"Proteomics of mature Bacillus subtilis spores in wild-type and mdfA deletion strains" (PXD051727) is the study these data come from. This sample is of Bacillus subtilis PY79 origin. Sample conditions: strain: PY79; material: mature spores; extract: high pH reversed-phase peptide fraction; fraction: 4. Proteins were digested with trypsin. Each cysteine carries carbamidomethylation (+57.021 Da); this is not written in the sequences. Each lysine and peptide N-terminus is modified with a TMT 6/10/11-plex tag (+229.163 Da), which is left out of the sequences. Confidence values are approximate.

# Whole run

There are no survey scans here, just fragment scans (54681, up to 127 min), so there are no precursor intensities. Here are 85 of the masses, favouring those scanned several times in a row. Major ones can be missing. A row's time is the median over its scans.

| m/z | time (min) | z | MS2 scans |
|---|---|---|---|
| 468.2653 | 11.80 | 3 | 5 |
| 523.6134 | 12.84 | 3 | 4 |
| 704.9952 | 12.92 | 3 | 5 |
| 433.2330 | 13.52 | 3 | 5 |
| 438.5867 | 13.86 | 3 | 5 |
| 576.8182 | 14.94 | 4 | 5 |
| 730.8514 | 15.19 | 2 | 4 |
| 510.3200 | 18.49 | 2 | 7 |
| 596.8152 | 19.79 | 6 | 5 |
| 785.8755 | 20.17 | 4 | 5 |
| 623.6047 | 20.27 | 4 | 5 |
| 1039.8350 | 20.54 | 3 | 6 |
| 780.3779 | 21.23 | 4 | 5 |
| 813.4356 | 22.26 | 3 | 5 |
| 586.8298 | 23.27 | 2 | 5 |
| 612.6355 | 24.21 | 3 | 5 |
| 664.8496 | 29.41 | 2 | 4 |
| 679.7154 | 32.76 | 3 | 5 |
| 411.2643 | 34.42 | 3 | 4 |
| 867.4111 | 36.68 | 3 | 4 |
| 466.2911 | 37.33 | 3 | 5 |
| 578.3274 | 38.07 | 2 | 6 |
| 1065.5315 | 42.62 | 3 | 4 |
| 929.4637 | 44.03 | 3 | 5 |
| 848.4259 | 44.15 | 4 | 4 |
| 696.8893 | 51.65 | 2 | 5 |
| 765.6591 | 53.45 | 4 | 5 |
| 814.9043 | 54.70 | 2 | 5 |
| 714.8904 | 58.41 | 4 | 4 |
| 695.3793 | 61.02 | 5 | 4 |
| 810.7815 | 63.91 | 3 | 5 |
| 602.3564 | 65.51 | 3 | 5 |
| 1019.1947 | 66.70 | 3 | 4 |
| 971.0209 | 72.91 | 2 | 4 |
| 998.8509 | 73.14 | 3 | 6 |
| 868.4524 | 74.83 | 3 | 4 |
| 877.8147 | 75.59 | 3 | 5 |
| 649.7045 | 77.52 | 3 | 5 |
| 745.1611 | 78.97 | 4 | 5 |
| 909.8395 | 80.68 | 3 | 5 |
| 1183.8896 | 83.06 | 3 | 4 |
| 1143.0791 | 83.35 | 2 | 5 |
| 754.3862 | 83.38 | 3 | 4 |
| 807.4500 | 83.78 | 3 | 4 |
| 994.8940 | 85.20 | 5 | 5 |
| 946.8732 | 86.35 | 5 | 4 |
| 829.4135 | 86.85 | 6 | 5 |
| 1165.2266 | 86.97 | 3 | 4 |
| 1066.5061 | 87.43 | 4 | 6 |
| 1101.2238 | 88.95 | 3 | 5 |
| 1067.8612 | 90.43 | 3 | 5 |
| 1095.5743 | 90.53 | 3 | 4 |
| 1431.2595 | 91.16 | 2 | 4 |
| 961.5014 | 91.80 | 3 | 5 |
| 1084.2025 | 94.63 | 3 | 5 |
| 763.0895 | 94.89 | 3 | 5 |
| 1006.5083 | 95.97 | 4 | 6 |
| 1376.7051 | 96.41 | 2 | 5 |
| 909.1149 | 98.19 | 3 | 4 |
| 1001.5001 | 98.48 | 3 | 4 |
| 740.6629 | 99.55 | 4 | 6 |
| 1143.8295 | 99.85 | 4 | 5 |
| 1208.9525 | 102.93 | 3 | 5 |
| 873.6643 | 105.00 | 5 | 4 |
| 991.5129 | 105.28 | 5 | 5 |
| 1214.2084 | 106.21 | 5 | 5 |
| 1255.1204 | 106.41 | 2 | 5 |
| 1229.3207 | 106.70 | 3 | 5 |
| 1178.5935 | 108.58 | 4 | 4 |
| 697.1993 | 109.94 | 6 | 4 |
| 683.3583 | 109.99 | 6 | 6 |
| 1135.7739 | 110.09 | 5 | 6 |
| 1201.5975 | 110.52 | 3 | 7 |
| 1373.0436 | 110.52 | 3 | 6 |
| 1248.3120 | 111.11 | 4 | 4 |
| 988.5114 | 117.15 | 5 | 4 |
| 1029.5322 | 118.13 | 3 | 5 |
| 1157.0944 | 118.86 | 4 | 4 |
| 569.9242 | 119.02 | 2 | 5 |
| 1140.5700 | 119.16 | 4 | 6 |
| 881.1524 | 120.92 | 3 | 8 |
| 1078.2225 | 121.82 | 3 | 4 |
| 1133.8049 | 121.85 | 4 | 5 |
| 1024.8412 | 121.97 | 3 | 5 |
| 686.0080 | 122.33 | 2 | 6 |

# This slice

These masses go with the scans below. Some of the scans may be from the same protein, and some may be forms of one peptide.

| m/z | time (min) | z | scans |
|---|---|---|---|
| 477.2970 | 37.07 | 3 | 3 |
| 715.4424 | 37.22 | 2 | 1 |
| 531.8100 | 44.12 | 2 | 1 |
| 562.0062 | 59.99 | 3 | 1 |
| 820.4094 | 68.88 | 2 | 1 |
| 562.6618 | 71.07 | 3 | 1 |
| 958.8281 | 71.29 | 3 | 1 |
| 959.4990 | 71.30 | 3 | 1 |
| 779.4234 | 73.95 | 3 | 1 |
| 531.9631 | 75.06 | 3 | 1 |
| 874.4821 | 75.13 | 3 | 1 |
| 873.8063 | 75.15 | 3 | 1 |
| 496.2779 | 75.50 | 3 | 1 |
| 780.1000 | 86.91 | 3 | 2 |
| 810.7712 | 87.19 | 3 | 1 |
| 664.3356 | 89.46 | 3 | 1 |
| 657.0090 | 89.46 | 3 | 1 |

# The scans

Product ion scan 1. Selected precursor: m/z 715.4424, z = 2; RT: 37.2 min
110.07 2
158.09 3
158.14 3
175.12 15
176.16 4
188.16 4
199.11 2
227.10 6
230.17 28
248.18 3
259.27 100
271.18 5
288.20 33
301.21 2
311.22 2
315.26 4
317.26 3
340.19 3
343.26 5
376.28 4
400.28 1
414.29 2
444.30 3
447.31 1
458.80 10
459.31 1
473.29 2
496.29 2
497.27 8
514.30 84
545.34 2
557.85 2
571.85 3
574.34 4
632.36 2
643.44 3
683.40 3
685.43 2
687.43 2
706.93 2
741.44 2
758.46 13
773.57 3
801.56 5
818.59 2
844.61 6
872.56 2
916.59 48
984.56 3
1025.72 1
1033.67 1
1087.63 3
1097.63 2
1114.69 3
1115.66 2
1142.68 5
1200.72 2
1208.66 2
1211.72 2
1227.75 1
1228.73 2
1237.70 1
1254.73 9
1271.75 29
Suggested sequence: LTKDPELR (prob. 99%)
From: Single-stranded DNA-binding protein A (ssbA, P37455)
Assigned peaks:
158.09	y1-NH3
175.12	y1
199.11	internal PE-CO
227.10	internal PE
230.17	tag ion
271.18	y2-NH3
288.20	y2
315.26	a1
340.19	internal PEL
343.26	b1
444.30	b2
458.80	b4^2
473.29	internal KD
496.29	y4-H2O
497.27	y4-NH3
514.30	y4
571.85	b6^2
574.34	internal TKD
706.93	prec-NH3^2
773.57	a3
801.56	b3
916.59	b4
1087.63	y7
1114.69	a6
1142.68	b6

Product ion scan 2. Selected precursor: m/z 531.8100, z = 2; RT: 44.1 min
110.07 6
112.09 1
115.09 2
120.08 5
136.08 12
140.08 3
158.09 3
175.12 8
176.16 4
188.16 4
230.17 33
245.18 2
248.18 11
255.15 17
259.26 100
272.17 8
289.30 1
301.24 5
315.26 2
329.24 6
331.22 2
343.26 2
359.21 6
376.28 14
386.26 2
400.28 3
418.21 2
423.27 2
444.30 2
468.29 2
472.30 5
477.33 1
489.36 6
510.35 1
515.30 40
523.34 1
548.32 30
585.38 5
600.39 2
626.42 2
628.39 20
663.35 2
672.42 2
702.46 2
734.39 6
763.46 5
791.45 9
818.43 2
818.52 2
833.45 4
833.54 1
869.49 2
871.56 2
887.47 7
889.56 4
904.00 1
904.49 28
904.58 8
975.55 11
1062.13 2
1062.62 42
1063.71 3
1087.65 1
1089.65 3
Suggested sequence: VADLYPR (prob. 99%)
From: Para-nitrobenzyl esterase (pnbA, P37967)
Assigned peaks:
112.09	imm R-NH3
136.08	imm Y
158.09	y1-NH3
175.12	y1
230.17	tag ion
255.15	y2-NH3
272.17	y2
301.24	a1
329.24	b1
400.28	b2
418.21	y3-NH3
515.30	b3
548.32	y4
600.39	a4
628.39	b4
663.35	y5
734.39	y6
763.46	a5
791.45	b5
1062.62	prec

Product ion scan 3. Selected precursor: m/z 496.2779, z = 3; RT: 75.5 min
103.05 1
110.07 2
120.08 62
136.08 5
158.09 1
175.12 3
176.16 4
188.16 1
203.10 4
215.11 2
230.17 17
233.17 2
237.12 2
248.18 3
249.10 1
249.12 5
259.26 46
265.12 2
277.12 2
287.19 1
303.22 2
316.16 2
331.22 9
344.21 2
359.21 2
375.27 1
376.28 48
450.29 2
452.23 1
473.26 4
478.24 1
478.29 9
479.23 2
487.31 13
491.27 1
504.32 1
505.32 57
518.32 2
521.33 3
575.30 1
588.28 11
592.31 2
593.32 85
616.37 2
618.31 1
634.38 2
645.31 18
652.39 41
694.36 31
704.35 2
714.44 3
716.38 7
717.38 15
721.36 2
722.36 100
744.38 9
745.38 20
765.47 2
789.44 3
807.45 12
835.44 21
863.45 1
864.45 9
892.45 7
Suggested sequence: TFDELFEK (prob. 99%)
From: Putative RNA methyltransferase YpsC (ypsC, P50840)
Assigned peaks:
120.08	imm F
230.17	tag ion
249.12	internal FE-CO
277.12	internal FE
303.22	a1
331.22	b1
376.28	y1
450.29	a2
478.29	b2
487.31	y2-H2O
505.32	y2
575.30	b3-H2O
593.32	b3
634.38	y3-H2O
652.39	y3
694.36	a4
704.35	b4-H2O
722.36	b4
765.47	y4
807.45	a5
835.44	b5

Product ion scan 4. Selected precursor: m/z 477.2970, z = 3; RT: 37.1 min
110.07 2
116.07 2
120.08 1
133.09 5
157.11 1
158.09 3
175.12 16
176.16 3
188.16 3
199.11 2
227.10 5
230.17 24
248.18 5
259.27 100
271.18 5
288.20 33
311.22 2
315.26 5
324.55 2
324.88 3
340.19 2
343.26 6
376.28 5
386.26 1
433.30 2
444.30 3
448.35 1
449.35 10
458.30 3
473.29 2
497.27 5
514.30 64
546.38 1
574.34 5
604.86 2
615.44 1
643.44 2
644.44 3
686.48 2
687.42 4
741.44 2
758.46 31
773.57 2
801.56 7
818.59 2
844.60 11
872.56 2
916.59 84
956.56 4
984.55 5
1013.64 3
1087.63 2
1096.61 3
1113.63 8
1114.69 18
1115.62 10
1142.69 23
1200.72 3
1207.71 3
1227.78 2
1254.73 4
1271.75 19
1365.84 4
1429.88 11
The same neutral mass as scan 1, in a different charge state and at about the same time. The peaks in common include that scan's b2, b3, b4, b6, y1, y2, y4 and y7.
Suggested sequence: LTKDPELR (prob. 99%)
From: Single-stranded DNA-binding protein A (ssbA, P37455)
Assigned peaks:
157.11	y1-H2O
158.09	y1-NH3
175.12	y1
199.11	internal PE-CO
227.10	internal PE
230.17	tag ion
271.18	y2-NH3
288.20	y2
315.26	a1
340.19	internal PEL
343.26	b1
444.30	b2
473.29	internal KD
497.27	y4-NH3
514.30	y4
574.34	internal TKD
773.57	a3
801.56	b3
916.59	b4
1013.64	b5
1087.63	y7
1114.69	a6
1142.69	b6
1429.88	prec

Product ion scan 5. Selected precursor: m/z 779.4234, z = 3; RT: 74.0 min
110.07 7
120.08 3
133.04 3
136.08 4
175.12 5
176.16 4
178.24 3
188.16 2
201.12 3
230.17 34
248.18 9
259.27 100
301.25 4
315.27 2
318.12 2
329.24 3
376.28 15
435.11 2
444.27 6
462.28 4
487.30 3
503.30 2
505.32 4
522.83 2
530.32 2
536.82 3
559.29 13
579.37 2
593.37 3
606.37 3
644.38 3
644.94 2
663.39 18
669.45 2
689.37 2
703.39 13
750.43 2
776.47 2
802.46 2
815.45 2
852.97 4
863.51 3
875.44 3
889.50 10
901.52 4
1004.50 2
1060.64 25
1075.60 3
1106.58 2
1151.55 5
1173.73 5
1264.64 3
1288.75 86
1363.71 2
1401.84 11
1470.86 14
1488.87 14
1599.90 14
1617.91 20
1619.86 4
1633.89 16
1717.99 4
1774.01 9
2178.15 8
Suggested sequence: VDN[+0.9840]GKVIFEGDALAICR (prob. 99%)
From: Putative RNA methyltransferase YpsC (ypsC, P50840)
Assigned peaks:
120.08	imm F
133.04	imm C(cam)
175.12	y1
230.17	tag ion
301.25	a1
318.12	y2-NH3
329.24	b1
444.27	b2
536.82	b6^2
559.29	b3
593.37	b7^2
703.39	y6
852.97	b12^2
875.44	y8
889.50	y14^2
1151.55	y10
1264.64	y11
1363.71	y12
1633.89	b11

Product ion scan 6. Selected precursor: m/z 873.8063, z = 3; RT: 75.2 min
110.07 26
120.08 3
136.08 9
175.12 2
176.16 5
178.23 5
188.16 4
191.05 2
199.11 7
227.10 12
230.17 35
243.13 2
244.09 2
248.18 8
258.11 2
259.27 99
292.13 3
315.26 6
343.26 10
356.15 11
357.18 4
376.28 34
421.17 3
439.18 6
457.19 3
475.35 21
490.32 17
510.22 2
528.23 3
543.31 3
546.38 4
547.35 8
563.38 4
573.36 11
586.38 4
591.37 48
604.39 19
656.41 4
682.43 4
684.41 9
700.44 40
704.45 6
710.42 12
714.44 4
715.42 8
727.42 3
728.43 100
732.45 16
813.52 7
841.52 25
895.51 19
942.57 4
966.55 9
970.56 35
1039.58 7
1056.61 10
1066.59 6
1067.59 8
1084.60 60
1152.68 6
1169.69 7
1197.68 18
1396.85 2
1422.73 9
Suggested sequence: IFTHIENLPEETAYQEVK (prob. 99%)
From: Uncharacterized protein YisT (yisT, O07939)
Assigned peaks:
110.07	imm H
120.08	imm F
136.08	imm Y
199.11	internal PE-CO
227.10	internal PE
230.17	tag ion
243.13	internal IE
244.09	internal EN
258.11	internal QE
292.13	internal YQ
315.26	a1
343.26	b1
356.15	internal PEE
357.18	internal IEN
376.28	y1
421.17	internal YQE
457.19	internal PEET
475.35	y2
490.32	b2
528.23	internal PEETA
563.38	a3
573.36	b3-H2O
586.38	y3-H2O
591.37	b3
604.39	y3
700.44	a4
710.42	b4-H2O
714.44	y4-H2O
715.42	y4-NH3
728.43	b4
732.45	y4
813.52	a5
841.52	b5
895.51	y5
942.57	a6
966.55	y6
970.56	b6
1056.61	a7
1066.59	b7-H2O
1067.59	y7
1084.60	b7
1422.73	y10

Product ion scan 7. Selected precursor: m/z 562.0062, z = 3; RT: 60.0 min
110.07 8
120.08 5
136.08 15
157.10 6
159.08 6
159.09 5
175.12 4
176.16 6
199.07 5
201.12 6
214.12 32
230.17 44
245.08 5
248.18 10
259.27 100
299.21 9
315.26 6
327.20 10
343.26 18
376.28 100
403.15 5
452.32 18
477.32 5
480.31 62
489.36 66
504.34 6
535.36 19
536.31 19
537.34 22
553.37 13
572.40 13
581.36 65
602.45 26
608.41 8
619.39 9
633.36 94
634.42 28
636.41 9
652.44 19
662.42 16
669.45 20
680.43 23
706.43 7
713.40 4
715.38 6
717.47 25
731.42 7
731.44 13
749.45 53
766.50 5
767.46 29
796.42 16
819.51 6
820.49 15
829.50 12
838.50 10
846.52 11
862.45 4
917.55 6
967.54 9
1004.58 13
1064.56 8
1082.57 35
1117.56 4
Suggested sequence: LHTVSAEDLLK (prob. 99%)
From: Para-nitrobenzyl esterase (pnbA, P37967)
Assigned peaks:
110.07	imm H
159.08	internal SA
201.12	internal TV
230.17	tag ion
245.08	internal ED
315.26	a1
343.26	b1
376.28	y1
403.15	internal SAED
452.32	a2
480.31	b2
489.36	y2
553.37	a3
581.36	b3
602.45	y3
652.44	a4
662.42	b4-H2O
680.43	b4
717.47	y4
749.45	b5-H2O
767.46	b5
820.49	b6-H2O
829.50	y5-NH3
838.50	b6
846.52	y5
917.55	y6
967.54	b7
1004.58	y7
1064.56	b8-H2O
1082.57	b8

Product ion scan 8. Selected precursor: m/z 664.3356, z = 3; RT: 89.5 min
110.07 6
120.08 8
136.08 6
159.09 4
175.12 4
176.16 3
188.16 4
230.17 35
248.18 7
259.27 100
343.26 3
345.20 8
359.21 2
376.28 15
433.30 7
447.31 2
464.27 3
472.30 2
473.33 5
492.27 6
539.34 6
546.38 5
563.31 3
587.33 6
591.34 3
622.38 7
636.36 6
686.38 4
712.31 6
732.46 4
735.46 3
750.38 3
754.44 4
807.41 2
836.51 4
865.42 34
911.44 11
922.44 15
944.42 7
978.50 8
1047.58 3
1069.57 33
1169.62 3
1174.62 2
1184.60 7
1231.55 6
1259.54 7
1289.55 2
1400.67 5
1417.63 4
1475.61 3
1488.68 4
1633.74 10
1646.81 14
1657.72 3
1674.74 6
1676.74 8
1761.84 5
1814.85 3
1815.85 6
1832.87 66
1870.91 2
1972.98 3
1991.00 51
Suggested sequence: DFVSEDWEWIGK plus a sodium ion in place of a proton (+21.982 Da), site not determined (prob. 90%)
From: Putative RNA methyltransferase YpsC (ypsC, P50840)
Assigned peaks:
120.08	imm F
159.09	imm W
230.17	tag ion
345.20	b1
376.28	y1
433.30	y2
464.27	a2
492.27	b2
546.38	y3
591.34	b3
732.46	y4
807.41	b5
922.44	b6
1069.57	y6
1184.60	y7
1231.55	a8
1259.54	b8
1400.67	y9
1646.81	y11
1991.00	prec

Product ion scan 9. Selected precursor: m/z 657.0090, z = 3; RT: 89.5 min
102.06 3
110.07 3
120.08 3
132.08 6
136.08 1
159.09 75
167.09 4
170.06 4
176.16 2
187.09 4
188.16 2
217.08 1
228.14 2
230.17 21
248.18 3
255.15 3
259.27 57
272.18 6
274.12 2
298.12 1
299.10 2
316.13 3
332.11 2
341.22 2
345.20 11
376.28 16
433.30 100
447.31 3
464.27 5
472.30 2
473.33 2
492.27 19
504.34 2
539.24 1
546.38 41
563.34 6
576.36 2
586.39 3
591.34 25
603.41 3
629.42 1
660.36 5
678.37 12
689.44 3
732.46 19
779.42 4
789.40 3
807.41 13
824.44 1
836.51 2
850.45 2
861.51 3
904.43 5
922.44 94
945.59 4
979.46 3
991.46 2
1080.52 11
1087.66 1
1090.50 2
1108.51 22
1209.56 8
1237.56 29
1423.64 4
Compared with scan 8, this peptide measures about 21.98 Da lighter. Recurring here: scan 8's b2, b3, b5, b6, y1, y2, y3 and y4. Shifted by that mass: scan 8's b8 to 1237.56.
Suggested sequence: DFVSEDWEWIGK (prob. 99%)
From: Putative RNA methyltransferase YpsC (ypsC, P50840)
Assigned peaks:
102.06	imm E
120.08	imm F
159.09	imm W
217.08	internal SE
230.17	tag ion
298.12	internal WE-H2O
316.13	internal WE
332.11	internal SED
345.20	b1
376.28	y1
433.30	y2
464.27	a2
492.27	b2
546.38	y3
563.34	a3
591.34	b3
660.36	b4-H2O
678.37	b4
732.46	y4
779.42	a5
789.40	b5-H2O
807.41	b5
861.51	y5
904.43	b6-H2O
922.44	b6
1080.52	a7
1090.50	b7-H2O
1108.51	b7
1209.56	a8
1237.56	b8
1423.64	b9

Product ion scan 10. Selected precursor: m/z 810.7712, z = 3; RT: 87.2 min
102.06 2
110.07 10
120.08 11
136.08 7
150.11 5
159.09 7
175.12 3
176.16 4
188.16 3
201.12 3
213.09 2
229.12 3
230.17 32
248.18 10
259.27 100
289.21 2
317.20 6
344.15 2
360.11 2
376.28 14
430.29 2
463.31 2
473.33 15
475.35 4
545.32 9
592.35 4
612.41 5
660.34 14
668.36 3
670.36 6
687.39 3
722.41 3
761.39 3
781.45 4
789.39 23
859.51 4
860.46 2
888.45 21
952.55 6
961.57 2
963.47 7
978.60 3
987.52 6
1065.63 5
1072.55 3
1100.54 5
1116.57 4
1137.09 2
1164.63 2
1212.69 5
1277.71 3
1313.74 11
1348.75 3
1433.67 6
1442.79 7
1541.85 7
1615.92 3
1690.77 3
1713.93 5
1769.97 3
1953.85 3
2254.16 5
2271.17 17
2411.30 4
Suggested sequence: SIDDEVVETFSSYVRPK via the M+1 peak (prob. 99%)
From: Probable 3'-5' exonuclease KapD (kapD, O05231)
Assigned peaks:
102.06	imm E
120.08	imm F
136.08	imm Y
230.17	tag ion
289.21	a1
317.20	b1
344.15	internal IDD
360.11	internal DDE
376.28	y1
430.29	b2
473.33	y2
545.32	b3
612.41	y3-NH3
660.34	b4
761.39	a5
789.39	b5
860.46	a6
888.45	b6
961.57	y6-NH3
978.60	y6
987.52	b7
1065.63	y7
1116.57	b8
1212.69	y8
1313.74	y9
1442.79	y10
1541.85	y11
1769.97	y13

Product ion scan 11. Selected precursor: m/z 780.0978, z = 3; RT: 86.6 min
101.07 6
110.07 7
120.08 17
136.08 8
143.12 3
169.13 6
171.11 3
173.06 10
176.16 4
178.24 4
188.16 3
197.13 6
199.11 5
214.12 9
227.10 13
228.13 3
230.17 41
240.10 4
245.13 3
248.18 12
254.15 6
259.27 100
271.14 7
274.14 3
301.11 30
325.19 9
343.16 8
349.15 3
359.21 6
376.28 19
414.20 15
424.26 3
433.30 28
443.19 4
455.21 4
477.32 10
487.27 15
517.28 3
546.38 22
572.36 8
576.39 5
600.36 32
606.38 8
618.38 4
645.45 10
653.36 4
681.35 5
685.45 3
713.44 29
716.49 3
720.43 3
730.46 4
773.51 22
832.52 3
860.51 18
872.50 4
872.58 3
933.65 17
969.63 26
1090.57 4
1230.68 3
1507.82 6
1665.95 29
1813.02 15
Suggested sequence: no reliable match

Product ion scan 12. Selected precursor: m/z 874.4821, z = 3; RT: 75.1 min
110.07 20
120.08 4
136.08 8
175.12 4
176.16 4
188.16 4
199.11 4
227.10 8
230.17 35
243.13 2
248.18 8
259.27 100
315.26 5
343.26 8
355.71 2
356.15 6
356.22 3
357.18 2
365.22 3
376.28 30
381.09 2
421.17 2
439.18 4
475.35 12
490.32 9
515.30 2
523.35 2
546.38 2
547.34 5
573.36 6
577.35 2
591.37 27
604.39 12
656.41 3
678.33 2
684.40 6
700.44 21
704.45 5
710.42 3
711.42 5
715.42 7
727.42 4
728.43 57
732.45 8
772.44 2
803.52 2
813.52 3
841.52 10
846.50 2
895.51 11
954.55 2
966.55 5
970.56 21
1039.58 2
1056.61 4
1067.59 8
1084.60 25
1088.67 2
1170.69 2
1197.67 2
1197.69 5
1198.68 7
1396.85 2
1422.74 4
Suggested sequence: IFTHIENLPEETAYQEVK via the M+2 peak (prob. 99%)
From: Uncharacterized protein YisT (yisT, O07939)
Assigned peaks:
110.07	imm H
120.08	imm F
136.08	imm Y
199.11	internal PE-CO
227.10	internal PE
230.17	tag ion
243.13	internal IE
315.26	a1
343.26	b1
355.71	b4-H2O^2
356.15	internal PEE
356.22	b4-H2O^2 13C
357.18	internal IEN
376.28	y1
421.17	internal YQE
475.35	y2
490.32	b2
573.36	b3-H2O
591.37	b3
604.39	y3
700.44	a4
710.42	b4-H2O
711.42	b4-H2O 13C
715.42	y4-NH3
728.43	b4
732.45	y4
813.52	a5
841.52	b5
895.51	y5
966.55	y6
970.56	b6
1056.61	a7
1067.59	y7
1084.60	b7
1197.69	b8
1198.68	b8 13C
1422.74	y10

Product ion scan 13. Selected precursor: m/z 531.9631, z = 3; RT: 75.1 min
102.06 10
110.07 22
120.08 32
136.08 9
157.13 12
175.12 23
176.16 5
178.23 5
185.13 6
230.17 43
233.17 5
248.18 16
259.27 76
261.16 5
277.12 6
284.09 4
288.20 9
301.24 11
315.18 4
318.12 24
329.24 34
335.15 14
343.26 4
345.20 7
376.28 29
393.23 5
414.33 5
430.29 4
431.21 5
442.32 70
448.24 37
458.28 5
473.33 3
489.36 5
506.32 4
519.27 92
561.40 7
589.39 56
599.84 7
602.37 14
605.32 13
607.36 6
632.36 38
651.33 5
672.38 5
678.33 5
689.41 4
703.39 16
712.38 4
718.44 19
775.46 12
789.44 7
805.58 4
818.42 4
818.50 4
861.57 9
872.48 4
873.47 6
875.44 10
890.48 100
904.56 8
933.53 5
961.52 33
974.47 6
Suggested sequence: VIFEGDALAICR via the M+1 peak (prob. 99%)
From: Putative RNA methyltransferase YpsC (ypsC, P50840)
Assigned peaks:
102.06	imm E
120.08	imm F
157.13	internal AL-CO
175.12	y1
185.13	internal AL
230.17	tag ion
233.17	internal IF-CO
261.16	internal IF
277.12	internal FE
301.24	a1
318.12	y2-NH3
329.24	b1
335.15	y2
414.33	a2
431.21	y3-NH3
442.32	b2
448.24	y3
519.27	y4
561.40	a3
589.39	b3
632.36	y5
703.39	y6
718.44	b4
775.46	b5
818.42	y7
872.48	b6-H2O
875.44	y8
890.48	b6
933.53	a7
961.52	b7

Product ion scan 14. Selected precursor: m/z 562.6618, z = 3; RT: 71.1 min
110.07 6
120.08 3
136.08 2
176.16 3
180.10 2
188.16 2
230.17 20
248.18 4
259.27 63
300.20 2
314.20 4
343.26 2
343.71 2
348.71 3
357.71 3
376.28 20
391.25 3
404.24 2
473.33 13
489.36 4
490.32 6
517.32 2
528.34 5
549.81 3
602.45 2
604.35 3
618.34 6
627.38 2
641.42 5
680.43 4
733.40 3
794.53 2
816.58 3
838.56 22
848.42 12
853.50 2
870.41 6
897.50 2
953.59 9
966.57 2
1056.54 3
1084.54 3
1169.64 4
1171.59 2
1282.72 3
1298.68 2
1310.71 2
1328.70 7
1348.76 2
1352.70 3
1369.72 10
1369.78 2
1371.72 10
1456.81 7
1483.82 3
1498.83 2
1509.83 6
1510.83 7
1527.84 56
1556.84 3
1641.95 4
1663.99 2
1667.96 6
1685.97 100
Suggested sequence: no peptide assigned

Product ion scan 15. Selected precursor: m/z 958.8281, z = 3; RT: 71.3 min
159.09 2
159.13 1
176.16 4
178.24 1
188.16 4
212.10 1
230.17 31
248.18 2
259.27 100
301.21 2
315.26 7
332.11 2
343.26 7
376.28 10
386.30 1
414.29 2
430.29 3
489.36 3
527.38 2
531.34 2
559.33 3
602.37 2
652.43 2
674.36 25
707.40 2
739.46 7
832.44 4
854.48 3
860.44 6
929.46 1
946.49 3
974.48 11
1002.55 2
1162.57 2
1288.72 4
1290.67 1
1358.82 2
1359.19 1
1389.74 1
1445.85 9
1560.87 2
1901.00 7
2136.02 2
Suggested sequence: LSEDWNPNEDSFKDSYIK (prob. 99%)
From: Spore germination protein A3 (gerAC, P07870)
Assigned peaks:
159.09	imm W
230.17	tag ion
315.26	a1
332.11	internal SED
343.26	b1
376.28	y1
430.29	b2
489.36	y2
531.34	a3
559.33	b3
652.43	y3
674.36	b4
707.40	internal DSFK
739.46	y4
832.44	a5
854.48	y5
860.44	b5
946.49	a6
974.48	b6
1358.82	y7
1445.85	y8
1560.87	y9
1901.00	y12
2136.02	b14

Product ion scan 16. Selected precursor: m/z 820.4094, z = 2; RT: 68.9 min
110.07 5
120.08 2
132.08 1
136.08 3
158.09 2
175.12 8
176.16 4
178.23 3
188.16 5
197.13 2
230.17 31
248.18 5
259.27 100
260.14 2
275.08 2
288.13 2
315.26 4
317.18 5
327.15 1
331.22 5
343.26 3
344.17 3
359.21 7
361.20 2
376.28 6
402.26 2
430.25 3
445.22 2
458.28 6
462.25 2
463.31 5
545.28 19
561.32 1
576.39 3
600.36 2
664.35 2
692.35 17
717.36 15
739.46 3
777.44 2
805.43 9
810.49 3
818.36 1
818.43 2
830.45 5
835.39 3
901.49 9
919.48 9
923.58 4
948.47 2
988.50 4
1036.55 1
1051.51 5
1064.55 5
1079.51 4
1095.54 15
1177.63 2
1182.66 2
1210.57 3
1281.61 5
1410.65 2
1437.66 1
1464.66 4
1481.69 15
Suggested sequence: EADFINCVTWR (prob. 99%)
From: Single-stranded DNA-binding protein A (ssbA, P37455)
Assigned peaks:
120.08	imm F
158.09	y1-NH3
175.12	y1
230.17	tag ion
331.22	a1
344.17	y2-NH3
359.21	b1
361.20	y2
402.26	a2
430.25	b2
445.22	y3-NH3
462.25	y3
545.28	b3
561.32	y4
664.35	a4
692.35	b4
777.44	a5
805.43	b5
818.36	y6-NH3
835.39	y6
919.48	b6
948.47	y7
1051.51	a7
1079.51	b7
1095.54	y8
1210.57	y9
1281.61	y10

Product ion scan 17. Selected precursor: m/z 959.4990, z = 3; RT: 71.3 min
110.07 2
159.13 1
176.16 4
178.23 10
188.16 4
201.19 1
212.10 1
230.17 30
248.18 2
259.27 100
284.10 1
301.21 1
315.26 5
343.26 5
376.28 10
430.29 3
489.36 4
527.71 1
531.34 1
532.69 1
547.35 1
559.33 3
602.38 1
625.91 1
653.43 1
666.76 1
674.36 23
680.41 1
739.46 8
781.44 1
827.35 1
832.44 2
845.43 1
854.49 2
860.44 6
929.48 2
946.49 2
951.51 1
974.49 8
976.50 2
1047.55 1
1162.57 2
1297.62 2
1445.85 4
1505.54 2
Suggested sequence: LSEDWNPNEDSFKDSYIK via the M+2 peak (prob. 85%); or LSEDWNPN[+0.9840]EDSFKDSYIK via the M+1 peak (prob. 15%)
Either deamidation, or the instrument picked a heavier isotope.
From: Spore germination protein A3 (gerAC, P07870)
Assigned peaks under the best match:
230.17	tag ion
315.26	a1
343.26	b1
376.28	y1
430.29	b2
489.36	y2
531.34	a3
559.33	b3
674.36	b4
739.46	y4
854.49	y5
860.44	b5
946.49	a6
974.49	b6
1445.85	y8

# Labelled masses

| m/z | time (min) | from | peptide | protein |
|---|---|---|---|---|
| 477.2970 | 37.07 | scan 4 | LTKDPELR | ssbA |
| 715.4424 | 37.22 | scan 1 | LTKDPELR | ssbA |
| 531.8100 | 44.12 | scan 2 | VADLYPR | pnbA |
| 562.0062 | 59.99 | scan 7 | LHTVSAEDLLK | pnbA |
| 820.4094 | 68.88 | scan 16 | EADFINCVTWR | ssbA |
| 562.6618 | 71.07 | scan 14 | no label | - |
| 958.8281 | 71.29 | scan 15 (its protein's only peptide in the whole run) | LSEDWNPNEDSFKDSYIK | gerAC (rests on one peptide) |
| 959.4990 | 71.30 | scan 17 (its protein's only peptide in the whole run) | LSEDWNPNEDSFKDSYIK via the M+2 peak | gerAC (rests on one peptide) |
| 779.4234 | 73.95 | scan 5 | VDN[+0.9840]GKVIFEGDALAICR | ypsC |
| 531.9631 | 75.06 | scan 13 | VIFEGDALAICR via the M+1 peak | ypsC |
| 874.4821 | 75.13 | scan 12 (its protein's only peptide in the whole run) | IFTHIENLPEETAYQEVK via the M+2 peak | yisT (rests on one peptide) |
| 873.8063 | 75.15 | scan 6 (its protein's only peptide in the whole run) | IFTHIENLPEETAYQEVK | yisT (rests on one peptide) |
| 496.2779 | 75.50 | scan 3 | TFDELFEK | ypsC |
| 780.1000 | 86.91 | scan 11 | no label | - |
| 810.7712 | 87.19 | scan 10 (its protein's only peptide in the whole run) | SIDDEVVETFSSYVRPK via the M+1 peak | kapD (rests on one peptide) |
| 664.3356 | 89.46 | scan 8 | DFVSEDWEWIGK and a sodium ion in place of a proton (+21.982 Da), position not fixed by the fragments | ypsC |
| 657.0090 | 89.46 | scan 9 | DFVSEDWEWIGK | ypsC |

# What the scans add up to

- Scans 1, 4 and 16: 2 peptides of Single-stranded DNA-binding protein A (ssbA, P37455). These scans cover residues 11-18 and 45-55 of its 172 residues.
- Scans 2 and 7: 2 peptides of Para-nitrobenzyl esterase (pnbA, P37967). These scans cover residues 247-257 and 343-349 of its 489 residues.
- Scans 3, 5, 8, 9 and 13: 4 peptides of Putative RNA methyltransferase YpsC (ypsC, P50840). These scans cover residues 31-47, 69-76 and 223-234 of its 385 residues.